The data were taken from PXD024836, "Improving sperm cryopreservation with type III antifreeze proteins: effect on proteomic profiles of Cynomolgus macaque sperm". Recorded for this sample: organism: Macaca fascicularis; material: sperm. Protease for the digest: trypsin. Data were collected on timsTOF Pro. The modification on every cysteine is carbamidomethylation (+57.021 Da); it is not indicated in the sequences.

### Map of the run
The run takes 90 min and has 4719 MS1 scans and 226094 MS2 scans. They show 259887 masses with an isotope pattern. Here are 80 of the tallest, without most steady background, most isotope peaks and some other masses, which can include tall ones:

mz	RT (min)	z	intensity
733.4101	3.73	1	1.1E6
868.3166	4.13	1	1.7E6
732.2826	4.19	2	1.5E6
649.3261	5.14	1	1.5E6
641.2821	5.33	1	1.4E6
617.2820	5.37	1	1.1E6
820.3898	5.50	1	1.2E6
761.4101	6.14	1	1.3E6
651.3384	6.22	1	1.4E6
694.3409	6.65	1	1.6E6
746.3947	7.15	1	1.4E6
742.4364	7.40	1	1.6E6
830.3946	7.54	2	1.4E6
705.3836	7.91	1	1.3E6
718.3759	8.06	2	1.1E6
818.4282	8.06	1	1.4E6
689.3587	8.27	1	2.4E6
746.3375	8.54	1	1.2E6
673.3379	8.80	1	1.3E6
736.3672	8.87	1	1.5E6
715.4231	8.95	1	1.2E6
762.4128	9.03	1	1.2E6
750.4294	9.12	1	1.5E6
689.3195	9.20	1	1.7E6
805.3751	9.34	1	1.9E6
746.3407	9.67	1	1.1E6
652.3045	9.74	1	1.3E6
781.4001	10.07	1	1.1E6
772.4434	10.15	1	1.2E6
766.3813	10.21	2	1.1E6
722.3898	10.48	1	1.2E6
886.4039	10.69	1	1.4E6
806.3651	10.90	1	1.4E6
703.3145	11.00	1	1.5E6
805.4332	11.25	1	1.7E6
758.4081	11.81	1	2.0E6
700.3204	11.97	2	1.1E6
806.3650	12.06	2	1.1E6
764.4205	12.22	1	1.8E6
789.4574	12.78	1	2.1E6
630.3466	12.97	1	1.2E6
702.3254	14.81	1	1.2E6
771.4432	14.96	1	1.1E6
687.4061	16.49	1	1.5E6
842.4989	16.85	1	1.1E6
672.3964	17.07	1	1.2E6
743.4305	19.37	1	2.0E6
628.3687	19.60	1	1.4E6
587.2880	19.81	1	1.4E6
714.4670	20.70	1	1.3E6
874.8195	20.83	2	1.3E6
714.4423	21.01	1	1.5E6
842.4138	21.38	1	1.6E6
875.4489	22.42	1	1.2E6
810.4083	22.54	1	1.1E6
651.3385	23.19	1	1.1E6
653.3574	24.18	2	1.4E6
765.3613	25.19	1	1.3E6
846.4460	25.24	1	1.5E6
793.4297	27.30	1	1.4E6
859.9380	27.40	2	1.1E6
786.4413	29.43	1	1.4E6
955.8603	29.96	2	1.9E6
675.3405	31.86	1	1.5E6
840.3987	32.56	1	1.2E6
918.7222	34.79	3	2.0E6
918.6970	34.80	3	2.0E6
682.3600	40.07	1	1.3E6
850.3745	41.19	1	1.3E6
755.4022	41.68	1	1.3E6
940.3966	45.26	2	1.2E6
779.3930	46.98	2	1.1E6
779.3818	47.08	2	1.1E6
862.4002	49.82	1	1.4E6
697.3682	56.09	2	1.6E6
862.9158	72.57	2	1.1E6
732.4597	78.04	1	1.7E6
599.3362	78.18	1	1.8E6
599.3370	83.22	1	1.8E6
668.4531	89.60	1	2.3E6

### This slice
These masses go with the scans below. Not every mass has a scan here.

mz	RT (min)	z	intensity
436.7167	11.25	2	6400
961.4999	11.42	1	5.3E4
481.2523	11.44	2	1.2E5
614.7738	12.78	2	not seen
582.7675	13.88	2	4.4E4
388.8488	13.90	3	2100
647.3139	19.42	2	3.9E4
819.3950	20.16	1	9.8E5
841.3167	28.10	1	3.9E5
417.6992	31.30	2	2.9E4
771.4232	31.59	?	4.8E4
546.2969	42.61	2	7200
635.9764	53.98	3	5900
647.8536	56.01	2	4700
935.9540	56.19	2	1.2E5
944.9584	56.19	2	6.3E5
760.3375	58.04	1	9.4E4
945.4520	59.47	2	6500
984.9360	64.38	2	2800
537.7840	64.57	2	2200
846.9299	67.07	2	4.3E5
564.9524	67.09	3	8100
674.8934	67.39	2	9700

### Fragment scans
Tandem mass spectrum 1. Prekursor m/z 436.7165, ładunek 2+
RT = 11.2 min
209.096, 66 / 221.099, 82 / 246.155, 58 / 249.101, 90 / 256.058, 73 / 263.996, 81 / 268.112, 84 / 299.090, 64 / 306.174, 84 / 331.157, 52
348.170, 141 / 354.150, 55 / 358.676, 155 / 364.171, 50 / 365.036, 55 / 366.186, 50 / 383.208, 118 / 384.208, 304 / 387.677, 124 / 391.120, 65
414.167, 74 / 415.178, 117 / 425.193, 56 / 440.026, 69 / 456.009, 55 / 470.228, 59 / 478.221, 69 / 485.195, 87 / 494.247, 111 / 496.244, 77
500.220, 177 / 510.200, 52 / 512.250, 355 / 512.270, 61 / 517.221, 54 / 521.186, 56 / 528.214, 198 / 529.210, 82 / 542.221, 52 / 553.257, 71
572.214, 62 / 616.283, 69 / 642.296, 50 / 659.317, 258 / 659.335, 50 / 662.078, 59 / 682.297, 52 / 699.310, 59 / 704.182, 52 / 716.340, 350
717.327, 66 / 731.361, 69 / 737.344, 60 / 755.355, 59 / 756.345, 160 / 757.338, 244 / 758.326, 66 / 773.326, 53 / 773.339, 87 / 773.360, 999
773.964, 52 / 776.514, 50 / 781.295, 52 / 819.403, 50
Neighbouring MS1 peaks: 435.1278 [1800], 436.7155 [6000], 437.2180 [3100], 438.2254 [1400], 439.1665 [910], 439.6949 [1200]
Peptide: VGGFEHAR (high)
Interpreted peaks:
246.16 y2+
358.68 y6++
366.19 y3-NH3+
383.21 y3+
494.25 y4-H2O+
512.25 y4+
642.30 y5-NH3+
659.34 y5+
699.31 y6-NH3+
716.34 y6+
755.36 y7-H2O+
756.35 y7-NH3+
773.36 y7+

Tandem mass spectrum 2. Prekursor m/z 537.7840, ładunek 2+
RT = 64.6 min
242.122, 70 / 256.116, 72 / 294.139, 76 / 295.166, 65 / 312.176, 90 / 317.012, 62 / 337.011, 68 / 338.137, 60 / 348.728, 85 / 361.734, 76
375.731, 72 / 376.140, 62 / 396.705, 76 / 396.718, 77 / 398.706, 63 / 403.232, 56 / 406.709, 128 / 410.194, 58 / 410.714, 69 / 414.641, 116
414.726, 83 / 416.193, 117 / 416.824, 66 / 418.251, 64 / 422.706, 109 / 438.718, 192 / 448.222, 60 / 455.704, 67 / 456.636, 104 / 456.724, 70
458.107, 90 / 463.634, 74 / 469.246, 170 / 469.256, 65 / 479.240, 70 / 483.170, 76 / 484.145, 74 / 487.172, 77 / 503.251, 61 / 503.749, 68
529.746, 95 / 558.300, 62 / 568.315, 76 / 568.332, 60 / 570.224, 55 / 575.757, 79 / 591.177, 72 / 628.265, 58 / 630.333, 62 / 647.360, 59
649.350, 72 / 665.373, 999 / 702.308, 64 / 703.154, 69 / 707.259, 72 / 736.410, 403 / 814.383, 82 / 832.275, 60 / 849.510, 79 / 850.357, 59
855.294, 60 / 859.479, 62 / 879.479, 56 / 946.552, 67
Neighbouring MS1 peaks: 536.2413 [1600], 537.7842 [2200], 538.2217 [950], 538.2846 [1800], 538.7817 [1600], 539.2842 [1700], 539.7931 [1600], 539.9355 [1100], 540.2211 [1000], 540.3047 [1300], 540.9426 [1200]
Peptide: (pyro)-QNIAPVFFR (high)
Interpreted peaks:
469.26 y3+
568.33 y4+
665.37 y5+
736.41 y6+
849.51 y7+

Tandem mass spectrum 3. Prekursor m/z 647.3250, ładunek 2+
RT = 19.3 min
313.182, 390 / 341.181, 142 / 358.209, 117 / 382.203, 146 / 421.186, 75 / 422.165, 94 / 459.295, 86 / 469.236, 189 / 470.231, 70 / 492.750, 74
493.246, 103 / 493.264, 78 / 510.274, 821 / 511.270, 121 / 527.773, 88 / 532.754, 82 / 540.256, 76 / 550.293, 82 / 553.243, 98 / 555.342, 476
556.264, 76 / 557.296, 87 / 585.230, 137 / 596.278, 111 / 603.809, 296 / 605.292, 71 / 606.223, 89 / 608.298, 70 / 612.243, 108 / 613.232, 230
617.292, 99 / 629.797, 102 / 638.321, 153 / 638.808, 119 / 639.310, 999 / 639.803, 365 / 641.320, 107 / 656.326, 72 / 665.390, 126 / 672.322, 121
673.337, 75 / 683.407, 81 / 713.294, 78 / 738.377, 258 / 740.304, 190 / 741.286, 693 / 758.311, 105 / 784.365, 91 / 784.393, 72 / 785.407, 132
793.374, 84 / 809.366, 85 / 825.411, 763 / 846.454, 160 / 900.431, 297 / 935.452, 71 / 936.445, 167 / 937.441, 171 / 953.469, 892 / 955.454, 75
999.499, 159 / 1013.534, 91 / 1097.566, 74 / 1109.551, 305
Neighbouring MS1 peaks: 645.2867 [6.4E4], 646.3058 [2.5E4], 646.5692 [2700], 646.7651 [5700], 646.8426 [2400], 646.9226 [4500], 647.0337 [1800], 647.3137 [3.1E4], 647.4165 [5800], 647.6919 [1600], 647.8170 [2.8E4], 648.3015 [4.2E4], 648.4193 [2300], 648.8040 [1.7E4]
Peptide: SPGVQSVEPTHR (high)
Interpreted peaks:
313.18 a4+
341.18 b4+
382.20 internal PGVQ
469.24 b5+
493.25 y4-NH3+
510.27 y4+
556.26 b6+
603.81 y11++
638.32 p-H2O++
638.81 p-NH3++
639.31 y5+
738.38 y6+
784.39 b8+
825.41 y7+
935.45 y8-H2O+
936.45 y8-NH3+
937.44 y8-NH3+ 13C
953.47 y8+
1109.55 y10+

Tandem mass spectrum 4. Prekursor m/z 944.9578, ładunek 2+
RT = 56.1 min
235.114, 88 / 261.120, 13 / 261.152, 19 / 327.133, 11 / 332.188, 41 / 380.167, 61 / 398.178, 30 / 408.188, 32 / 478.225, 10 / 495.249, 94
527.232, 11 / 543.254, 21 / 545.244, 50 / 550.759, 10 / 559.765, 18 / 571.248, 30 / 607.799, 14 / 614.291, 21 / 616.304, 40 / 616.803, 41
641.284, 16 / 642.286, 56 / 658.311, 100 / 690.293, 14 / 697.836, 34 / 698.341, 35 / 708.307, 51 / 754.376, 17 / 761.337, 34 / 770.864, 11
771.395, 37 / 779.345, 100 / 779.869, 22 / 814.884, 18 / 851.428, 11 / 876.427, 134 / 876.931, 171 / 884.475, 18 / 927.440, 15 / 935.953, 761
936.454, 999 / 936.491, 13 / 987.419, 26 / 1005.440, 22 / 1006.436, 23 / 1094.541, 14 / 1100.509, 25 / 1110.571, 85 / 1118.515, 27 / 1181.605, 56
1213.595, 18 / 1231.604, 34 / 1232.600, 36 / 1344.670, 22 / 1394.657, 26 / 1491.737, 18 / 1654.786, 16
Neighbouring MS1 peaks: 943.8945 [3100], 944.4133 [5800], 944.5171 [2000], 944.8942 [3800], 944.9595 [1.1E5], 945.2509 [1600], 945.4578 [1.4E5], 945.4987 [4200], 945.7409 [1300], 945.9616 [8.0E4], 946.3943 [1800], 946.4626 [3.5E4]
Peptide: HPYFYAPELLYYANK (high)
Interpreted peaks:
235.11 b2+
261.12 internal PY
261.15 y2+
327.13 internal YY
332.19 y3+
380.17 b3-H2O+
398.18 b3+
408.19 internal PYF
478.23 y4-NH3+
495.25 y4+
527.23 b4-H2O+
545.24 b4+
550.76 b9-H2O++
559.77 b9++
571.25 internal PYFY
616.30 b10++
616.80 b10++ 13C
641.28 y5-NH3+
642.29 internal PYFYA
658.31 y5+
690.29 b5-H2O+
697.84 b11++
698.34 b11++ 13C
708.31 b5+
754.38 y6-NH3+
761.34 b6-H2O+
771.40 y6+
779.35 b6+
814.88 b13++
876.43 y14++
876.93 y14++ 13C
884.48 y7+
935.95 p-H2O++
936.45 p-NH3++
987.42 b8-H2O+
1005.44 b8+
1006.44 b8+ 13C
1100.51 b9-H2O+
1110.57 y9+
1118.52 b9+
1181.61 y10+
1213.60 b10-H2O+
1231.60 b10+
1232.60 b10+ 13C
1344.67 y11+
1394.66 b11+
1491.74 y12+
1654.79 y13+

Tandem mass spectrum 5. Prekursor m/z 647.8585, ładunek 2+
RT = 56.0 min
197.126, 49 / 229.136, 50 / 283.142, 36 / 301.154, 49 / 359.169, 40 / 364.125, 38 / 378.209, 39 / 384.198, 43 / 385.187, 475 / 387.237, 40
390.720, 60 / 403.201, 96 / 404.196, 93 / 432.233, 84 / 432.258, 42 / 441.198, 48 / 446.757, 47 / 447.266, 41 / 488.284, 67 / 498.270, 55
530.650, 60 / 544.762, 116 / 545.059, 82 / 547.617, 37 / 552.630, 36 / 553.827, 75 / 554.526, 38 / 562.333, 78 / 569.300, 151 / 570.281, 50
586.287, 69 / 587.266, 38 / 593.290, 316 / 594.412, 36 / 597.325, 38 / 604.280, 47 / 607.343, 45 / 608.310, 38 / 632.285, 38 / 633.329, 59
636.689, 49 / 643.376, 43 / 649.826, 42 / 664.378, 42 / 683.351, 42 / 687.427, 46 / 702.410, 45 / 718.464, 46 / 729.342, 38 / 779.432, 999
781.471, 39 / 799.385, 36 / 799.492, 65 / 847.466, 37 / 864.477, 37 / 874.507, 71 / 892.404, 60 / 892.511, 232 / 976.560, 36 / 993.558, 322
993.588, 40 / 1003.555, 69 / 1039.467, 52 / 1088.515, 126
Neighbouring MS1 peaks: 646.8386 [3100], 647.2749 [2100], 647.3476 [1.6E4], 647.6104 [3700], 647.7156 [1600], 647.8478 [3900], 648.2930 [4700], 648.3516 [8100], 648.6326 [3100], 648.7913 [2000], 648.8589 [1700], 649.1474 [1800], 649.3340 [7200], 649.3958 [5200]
Peptide: GMLTLPLHVGEK (fairly high)
Interpreted peaks:
385.19 b4-H2O+
403.20 b4+
432.23 y4+
446.76 y8++
447.27 internal PLHV
488.28 y9-H2O++
498.27 b5-H2O+
553.83 y10++
569.30 y5+
633.33 internal PLHVGE
664.38 y6-H2O+
779.43 y7+
874.51 y8-H2O+
892.51 y8+
993.56 y9+

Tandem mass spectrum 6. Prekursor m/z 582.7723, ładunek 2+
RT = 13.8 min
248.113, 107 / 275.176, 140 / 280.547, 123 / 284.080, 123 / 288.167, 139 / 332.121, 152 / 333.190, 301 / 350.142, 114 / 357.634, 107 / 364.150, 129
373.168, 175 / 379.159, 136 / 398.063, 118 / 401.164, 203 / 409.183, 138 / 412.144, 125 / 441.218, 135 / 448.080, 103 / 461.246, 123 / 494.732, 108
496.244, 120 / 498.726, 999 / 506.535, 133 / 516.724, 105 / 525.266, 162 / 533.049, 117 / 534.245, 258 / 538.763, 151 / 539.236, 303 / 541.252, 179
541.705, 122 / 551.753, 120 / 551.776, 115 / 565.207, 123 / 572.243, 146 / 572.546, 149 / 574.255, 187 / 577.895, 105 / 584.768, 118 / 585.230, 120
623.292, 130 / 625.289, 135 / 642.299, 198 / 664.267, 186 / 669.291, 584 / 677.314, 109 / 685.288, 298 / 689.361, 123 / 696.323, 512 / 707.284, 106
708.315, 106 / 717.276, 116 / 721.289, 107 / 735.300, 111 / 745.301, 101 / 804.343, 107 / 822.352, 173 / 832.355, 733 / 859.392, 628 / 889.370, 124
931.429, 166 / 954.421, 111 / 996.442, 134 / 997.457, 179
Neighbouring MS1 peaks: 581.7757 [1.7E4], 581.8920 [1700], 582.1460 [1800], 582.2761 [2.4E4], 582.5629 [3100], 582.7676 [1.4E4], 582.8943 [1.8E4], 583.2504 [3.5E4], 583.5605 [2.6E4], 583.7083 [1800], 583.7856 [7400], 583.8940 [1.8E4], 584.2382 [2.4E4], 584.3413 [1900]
Peptide: PAHYAEYWK (high)
Interpreted peaks:
333.19 y2+
496.24 y3+
498.73 y7++
534.25 y8++
574.26 p-NH3++
625.29 y4+
669.29 b6+
696.32 y5+
832.36 b7+
859.39 y6+
996.44 y7+

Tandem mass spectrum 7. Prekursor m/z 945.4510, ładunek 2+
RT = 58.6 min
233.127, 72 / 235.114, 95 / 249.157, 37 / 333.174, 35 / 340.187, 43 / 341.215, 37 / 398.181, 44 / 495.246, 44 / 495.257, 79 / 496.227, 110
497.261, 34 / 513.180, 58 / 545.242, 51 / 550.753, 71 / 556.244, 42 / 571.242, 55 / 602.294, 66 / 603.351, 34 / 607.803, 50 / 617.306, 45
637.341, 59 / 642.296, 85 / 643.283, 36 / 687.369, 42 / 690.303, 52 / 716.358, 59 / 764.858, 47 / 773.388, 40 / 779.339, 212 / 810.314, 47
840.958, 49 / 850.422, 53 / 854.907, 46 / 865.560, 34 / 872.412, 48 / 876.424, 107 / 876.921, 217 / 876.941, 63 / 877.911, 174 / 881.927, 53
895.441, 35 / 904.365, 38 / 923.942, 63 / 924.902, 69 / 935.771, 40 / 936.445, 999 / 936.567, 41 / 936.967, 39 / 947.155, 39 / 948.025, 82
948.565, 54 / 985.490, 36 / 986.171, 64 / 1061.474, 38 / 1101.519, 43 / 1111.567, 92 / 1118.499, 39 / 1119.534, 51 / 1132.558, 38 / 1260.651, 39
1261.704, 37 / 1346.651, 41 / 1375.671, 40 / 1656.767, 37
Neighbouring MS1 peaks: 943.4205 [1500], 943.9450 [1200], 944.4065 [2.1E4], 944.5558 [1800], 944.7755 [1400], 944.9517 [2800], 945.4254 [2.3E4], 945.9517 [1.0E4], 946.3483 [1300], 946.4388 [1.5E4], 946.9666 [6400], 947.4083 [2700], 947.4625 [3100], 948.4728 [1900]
Peptide: unassigned

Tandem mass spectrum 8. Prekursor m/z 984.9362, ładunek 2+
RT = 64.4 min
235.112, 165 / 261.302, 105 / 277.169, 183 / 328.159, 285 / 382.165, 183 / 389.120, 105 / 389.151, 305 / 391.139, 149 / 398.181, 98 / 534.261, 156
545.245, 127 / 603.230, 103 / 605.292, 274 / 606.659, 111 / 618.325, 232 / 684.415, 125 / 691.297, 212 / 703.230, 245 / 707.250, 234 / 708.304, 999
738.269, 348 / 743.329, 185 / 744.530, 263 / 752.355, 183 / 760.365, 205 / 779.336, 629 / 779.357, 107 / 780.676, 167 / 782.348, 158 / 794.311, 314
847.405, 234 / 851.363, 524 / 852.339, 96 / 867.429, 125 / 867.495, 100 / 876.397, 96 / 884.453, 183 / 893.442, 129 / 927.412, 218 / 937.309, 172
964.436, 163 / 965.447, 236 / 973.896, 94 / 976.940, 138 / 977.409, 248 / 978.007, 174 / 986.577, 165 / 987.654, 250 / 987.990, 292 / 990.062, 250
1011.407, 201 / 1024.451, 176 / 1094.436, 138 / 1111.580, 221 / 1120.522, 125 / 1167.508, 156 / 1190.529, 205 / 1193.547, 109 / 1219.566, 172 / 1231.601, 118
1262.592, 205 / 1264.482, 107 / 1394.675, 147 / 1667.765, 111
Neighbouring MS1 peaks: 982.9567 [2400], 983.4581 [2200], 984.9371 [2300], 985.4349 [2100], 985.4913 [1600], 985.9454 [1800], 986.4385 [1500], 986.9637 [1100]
Compared with scan 4, this peptide measures about 79.96 Da heavier. The peaks in common include that scan's b3+, b4+, b5+, b6+, b10+ and b11+. Moved by the same mass: that scan's y5+ to 738.27, y6+ to 851.36, y7+ to 964.44, y9+ to 1190.53.
Peptide: HPYFYAPELLYY(ph)ANK (medium); or HPYFYAPELLY(ph)YANK (very low)
Interpreted peaks (best match):
398.18 b3+
545.25 b4+
708.30 b5+
738.27 y5+
779.36 b6+
851.36 y6+
876.40 b7+
964.44 y7+
1190.53 y9+
1231.60 b10+
1394.68 b11+

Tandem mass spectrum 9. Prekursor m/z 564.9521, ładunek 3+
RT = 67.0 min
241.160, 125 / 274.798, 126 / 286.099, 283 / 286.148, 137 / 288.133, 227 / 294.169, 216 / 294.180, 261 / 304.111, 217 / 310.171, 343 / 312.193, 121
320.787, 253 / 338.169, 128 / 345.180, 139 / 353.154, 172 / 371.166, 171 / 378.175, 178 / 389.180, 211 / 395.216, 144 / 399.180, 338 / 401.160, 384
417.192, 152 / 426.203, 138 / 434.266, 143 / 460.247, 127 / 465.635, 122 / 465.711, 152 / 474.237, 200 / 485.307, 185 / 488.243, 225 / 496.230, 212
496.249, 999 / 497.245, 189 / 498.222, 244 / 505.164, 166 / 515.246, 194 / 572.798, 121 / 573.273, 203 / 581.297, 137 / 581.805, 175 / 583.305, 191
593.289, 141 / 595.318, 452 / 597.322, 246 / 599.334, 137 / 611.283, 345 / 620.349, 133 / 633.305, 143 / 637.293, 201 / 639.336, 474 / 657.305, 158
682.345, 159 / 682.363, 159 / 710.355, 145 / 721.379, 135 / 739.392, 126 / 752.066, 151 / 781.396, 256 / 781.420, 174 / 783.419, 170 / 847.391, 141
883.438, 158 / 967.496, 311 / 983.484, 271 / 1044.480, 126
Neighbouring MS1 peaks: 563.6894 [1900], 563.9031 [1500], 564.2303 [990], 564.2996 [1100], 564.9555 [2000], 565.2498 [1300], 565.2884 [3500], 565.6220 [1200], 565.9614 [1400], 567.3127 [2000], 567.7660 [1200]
Peptide: SESLPPVTTWVWYK (high)
Interpreted peaks:
286.10 b3-H2O+
294.18 internal PPV
304.11 b3+
310.17 y2+
371.17 internal TTW-H2O
389.18 internal TTW
399.18 b4-H2O+
417.19 b4+
488.24 internal VTTW
496.23 b5-H2O+
496.25 y3+
573.27 internal TWVW
581.30 y9-H2O++
593.29 b6-H2O+
595.32 y4+
682.35 internal PPVTTW
710.36 b7+
781.40 y5+
983.48 y7+

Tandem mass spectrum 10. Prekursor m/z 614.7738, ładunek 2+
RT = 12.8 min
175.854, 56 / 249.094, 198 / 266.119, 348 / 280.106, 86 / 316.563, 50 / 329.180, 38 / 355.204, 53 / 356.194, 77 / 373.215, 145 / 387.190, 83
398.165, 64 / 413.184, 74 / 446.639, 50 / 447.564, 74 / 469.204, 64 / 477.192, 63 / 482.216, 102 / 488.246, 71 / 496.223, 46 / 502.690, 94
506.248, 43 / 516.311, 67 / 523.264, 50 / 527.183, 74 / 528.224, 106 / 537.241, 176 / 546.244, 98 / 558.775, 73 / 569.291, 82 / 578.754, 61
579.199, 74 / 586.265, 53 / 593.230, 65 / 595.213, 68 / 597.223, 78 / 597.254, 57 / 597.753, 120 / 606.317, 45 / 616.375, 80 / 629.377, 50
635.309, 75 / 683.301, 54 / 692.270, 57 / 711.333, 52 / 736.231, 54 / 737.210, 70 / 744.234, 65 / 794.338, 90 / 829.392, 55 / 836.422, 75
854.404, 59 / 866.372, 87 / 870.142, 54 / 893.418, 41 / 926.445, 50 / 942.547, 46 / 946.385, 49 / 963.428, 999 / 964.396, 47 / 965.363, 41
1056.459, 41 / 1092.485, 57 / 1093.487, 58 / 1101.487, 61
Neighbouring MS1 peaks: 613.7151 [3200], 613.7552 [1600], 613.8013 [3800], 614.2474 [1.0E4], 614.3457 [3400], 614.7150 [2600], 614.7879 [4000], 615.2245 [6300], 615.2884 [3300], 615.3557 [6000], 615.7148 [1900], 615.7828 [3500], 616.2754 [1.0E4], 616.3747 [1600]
Peptide: HQPACFDTPR (high)
Interpreted peaks:
249.09 b2-NH3+
266.12 b2+
355.20 y3-H2O+
356.19 y3-NH3+
373.22 y3+
482.22 y8++
488.25 y4+
537.24 y9-H2O++
546.24 y9++
635.31 y5+
866.37 y7+
963.43 y8+

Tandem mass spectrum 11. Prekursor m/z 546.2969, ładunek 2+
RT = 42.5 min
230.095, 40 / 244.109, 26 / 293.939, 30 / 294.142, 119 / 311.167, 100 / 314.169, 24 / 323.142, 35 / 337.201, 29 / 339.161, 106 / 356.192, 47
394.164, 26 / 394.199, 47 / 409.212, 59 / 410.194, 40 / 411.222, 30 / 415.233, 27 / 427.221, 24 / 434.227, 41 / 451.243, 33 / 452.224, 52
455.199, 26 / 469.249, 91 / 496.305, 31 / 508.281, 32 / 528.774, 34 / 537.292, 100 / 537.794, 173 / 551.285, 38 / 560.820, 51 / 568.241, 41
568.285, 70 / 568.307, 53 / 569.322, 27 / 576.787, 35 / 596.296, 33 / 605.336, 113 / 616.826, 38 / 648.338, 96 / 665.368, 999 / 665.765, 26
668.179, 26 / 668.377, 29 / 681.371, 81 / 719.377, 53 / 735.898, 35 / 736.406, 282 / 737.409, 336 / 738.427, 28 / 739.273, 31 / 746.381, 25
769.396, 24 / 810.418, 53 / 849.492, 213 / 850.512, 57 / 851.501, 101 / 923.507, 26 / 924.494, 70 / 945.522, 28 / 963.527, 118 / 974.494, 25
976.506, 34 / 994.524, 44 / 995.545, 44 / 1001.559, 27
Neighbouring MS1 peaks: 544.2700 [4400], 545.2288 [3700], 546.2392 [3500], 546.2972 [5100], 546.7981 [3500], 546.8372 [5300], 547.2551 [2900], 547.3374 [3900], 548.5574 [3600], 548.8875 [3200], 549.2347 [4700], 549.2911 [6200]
Relative to scan 2, this peptide measures about 17.03 Da heavier. Shared peaks include that scan's y3+, y5+, y6+ and y7+.
Peptide: QNIAPVFFR (high)
Interpreted peaks:
339.16 b3-NH3+
356.19 b3+
409.21 b4-H2O+
410.19 b4-NH3+
427.22 b4+
451.24 y3-H2O+
452.22 y3-NH3+
469.25 y3+
537.29 p-H2O++
551.29 y4-NH3+
568.31 y4+
605.34 b6-H2O+
648.34 y5-NH3+
665.37 y5+
719.38 y6-NH3+
736.41 y6+
849.49 y7+
963.53 y8+

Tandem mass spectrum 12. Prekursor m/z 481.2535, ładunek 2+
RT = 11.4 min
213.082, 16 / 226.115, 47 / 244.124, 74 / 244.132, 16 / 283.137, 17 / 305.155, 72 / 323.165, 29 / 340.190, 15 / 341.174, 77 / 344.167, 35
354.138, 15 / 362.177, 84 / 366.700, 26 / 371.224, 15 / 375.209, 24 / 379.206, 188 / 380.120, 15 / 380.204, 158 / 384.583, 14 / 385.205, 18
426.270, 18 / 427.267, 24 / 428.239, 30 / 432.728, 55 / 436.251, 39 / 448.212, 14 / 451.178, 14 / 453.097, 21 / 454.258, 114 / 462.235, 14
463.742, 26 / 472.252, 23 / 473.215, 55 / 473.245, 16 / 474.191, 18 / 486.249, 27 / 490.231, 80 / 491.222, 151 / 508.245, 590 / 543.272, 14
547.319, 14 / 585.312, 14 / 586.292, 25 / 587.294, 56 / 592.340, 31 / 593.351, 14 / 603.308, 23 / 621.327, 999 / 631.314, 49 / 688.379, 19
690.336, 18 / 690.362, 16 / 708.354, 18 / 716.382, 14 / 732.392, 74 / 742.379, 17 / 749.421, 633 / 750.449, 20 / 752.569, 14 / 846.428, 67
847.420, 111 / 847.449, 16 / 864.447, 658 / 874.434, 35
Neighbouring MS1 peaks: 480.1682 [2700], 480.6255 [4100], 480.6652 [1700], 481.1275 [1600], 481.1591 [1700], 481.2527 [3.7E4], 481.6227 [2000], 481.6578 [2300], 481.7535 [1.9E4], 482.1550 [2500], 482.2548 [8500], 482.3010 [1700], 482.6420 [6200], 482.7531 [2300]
Peptide: PDKIEGFR (high)
Interpreted peaks:
213.08 b2+
244.12 internal DK
305.16 y2-NH3+
323.17 b3-H2O+
341.17 b3+
362.18 y3-NH3+
366.70 y6-NH3++
371.22 internal KIE
379.21 y3+
432.73 y7++
436.25 b4-H2O+
454.26 b4+
472.25 p-H2O++
486.25 internal DKIE
490.23 y4-H2O+
491.22 y4-NH3+
508.25 y4+
621.33 y5+
732.39 y6-NH3+
749.42 y6+
846.43 y7-H2O+
847.42 y7-NH3+
864.45 y7+

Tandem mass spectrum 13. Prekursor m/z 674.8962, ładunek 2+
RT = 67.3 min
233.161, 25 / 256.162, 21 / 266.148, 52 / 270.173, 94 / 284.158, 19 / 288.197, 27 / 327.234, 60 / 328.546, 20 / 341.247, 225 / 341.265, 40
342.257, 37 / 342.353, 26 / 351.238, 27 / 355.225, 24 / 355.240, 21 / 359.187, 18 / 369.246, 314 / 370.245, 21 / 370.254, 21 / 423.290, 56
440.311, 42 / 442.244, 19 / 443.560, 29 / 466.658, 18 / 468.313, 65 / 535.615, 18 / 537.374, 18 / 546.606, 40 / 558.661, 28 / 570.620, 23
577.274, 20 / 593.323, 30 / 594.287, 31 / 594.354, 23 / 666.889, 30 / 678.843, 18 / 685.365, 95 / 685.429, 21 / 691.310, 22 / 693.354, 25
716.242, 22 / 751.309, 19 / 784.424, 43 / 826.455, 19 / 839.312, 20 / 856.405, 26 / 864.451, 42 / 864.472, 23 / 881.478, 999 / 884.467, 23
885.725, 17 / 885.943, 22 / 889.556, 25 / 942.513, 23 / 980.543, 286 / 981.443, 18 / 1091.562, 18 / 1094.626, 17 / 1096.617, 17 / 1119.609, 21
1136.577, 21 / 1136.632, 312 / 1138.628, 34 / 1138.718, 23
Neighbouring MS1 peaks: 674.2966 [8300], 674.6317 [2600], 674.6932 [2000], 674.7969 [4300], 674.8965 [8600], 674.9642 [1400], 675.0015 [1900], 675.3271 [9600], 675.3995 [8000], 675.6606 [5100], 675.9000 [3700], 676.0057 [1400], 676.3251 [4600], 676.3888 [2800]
Peptide: LVGVVPVSYFIR (fairly high)
Interpreted peaks:
256.16 internal VGV
266.15 internal PVS-H2O
284.16 internal PVS
288.20 y2+
351.24 b4-H2O+
369.25 b4+
468.31 b5+
594.29 internal PVSYF
685.37 y5+
784.42 y6+
864.45 y7-NH3+
881.48 y7+
980.54 y8+
1119.61 y10-NH3+
1136.63 y10+

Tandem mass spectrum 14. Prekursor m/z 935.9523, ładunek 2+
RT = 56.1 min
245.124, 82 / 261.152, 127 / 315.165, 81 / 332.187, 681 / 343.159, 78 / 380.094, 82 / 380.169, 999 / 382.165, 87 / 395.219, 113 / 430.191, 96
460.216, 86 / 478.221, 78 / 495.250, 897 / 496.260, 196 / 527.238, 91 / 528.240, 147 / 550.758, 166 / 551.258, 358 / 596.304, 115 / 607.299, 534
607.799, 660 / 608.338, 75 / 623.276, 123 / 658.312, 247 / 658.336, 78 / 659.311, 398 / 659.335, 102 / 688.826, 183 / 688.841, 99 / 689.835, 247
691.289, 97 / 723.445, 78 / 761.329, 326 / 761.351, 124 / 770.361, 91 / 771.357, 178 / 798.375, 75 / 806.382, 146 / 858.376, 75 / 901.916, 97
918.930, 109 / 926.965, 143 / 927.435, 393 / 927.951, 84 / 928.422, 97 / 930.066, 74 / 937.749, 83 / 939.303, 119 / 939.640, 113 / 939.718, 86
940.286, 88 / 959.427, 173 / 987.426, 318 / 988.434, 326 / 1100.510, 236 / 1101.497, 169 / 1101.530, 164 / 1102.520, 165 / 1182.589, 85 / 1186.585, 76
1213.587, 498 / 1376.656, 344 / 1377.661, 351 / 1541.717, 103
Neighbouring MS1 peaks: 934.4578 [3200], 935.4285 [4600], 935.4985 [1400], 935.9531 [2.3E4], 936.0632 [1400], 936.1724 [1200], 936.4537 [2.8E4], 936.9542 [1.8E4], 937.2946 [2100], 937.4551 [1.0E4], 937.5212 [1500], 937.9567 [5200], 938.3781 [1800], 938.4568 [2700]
Peptide: no confident match

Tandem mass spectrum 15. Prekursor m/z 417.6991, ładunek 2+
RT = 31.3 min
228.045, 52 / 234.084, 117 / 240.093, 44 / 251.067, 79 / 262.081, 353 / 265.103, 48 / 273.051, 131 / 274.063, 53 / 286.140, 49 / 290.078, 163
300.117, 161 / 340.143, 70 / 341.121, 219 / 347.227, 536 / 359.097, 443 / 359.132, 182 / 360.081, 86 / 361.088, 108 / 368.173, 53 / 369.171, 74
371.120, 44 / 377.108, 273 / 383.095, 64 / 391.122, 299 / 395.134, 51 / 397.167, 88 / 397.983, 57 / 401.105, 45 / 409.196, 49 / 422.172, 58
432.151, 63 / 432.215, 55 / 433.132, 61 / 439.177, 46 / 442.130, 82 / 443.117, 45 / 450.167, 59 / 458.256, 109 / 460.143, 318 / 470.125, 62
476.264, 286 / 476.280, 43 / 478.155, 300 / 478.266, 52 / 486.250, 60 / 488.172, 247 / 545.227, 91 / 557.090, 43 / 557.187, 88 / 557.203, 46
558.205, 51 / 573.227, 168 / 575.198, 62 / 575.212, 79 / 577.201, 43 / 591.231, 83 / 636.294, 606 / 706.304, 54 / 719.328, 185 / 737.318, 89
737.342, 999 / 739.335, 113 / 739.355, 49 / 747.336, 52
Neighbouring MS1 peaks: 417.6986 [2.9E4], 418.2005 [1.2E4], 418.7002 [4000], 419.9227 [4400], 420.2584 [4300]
Peptide: PTCESLK (high)
Interpreted peaks:
262.08 internal TC
290.08 internal CE
341.12 b3-H2O+
347.23 y3+
359.10 internal CES-H2O
359.13 b3+
369.17 y6++
377.11 internal CES
391.12 internal TCE
409.20 p-NH3++
458.26 y4-H2O+
476.26 y4+
478.16 internal TCES
488.17 b4+
557.20 b5-H2O+
575.21 b5+
636.29 y5+
719.33 y6-H2O+
737.34 y6+

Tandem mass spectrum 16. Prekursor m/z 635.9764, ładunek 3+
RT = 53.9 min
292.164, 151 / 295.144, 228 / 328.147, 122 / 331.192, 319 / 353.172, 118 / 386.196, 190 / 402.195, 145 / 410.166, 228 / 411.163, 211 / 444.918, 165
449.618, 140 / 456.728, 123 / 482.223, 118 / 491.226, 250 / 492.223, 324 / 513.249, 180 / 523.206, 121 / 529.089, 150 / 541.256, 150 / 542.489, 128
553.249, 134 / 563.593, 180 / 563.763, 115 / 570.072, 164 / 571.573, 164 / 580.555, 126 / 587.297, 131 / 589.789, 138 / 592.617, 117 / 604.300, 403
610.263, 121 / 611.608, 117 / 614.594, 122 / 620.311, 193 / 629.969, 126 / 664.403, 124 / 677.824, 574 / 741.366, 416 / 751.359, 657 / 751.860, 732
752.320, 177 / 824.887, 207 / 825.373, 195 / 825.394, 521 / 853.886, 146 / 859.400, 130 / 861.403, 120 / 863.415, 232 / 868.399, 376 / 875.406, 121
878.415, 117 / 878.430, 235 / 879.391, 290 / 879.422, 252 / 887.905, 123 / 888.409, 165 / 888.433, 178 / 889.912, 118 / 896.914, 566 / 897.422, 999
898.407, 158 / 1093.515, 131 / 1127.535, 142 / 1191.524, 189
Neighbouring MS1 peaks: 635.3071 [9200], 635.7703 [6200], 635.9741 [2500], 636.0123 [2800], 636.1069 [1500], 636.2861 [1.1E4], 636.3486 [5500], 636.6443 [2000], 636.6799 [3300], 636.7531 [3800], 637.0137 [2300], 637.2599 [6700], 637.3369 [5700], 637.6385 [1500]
Peptide: LGSFFDLTFHHLCPSK (high)
Interpreted peaks:
331.19 y3+
410.17 internal FFD
491.23 y4+
513.25 y8++
563.76 y9++
604.30 y5+
620.31 y10++
629.97 p-H2O+++
677.82 y11++
741.37 y6+
751.36 y12++
751.86 y12++ 13C
824.89 y13++
859.40 y14-H2O++
861.40 y7-NH3+
863.42 b8-H2O+
868.40 y14++
878.43 y7+
887.91 y15-H2O++
888.41 y15-NH3++
896.91 y15++
897.42 y15++ 13C

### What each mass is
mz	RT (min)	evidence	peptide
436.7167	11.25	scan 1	VGGFEHAR
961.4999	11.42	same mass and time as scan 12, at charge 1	PDKIEGFR
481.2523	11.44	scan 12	PDKIEGFR
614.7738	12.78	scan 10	HQPACFDTPR
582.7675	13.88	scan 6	PAHYAEYWK
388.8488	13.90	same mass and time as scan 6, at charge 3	PAHYAEYWK
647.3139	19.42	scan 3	SPGVQSVEPTHR
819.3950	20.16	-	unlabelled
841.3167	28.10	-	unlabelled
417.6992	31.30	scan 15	PTCESLK
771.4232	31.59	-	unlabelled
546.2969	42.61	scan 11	QNIAPVFFR
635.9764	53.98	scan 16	LGSFFDLTFHHLCPSK
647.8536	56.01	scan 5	GMLTLPLHVGEK
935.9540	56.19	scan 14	unlabelled
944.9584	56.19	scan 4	HPYFYAPELLYYANK
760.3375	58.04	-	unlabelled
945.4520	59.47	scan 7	unlabelled
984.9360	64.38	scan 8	HPYFYAPELLYY(ph)ANK (site uncertain)
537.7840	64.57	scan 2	(pyro)-QNIAPVFFR
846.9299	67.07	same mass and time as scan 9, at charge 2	SESLPPVTTWVWYK
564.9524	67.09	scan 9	SESLPPVTTWVWYK
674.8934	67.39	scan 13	LVGVVPVSYFIR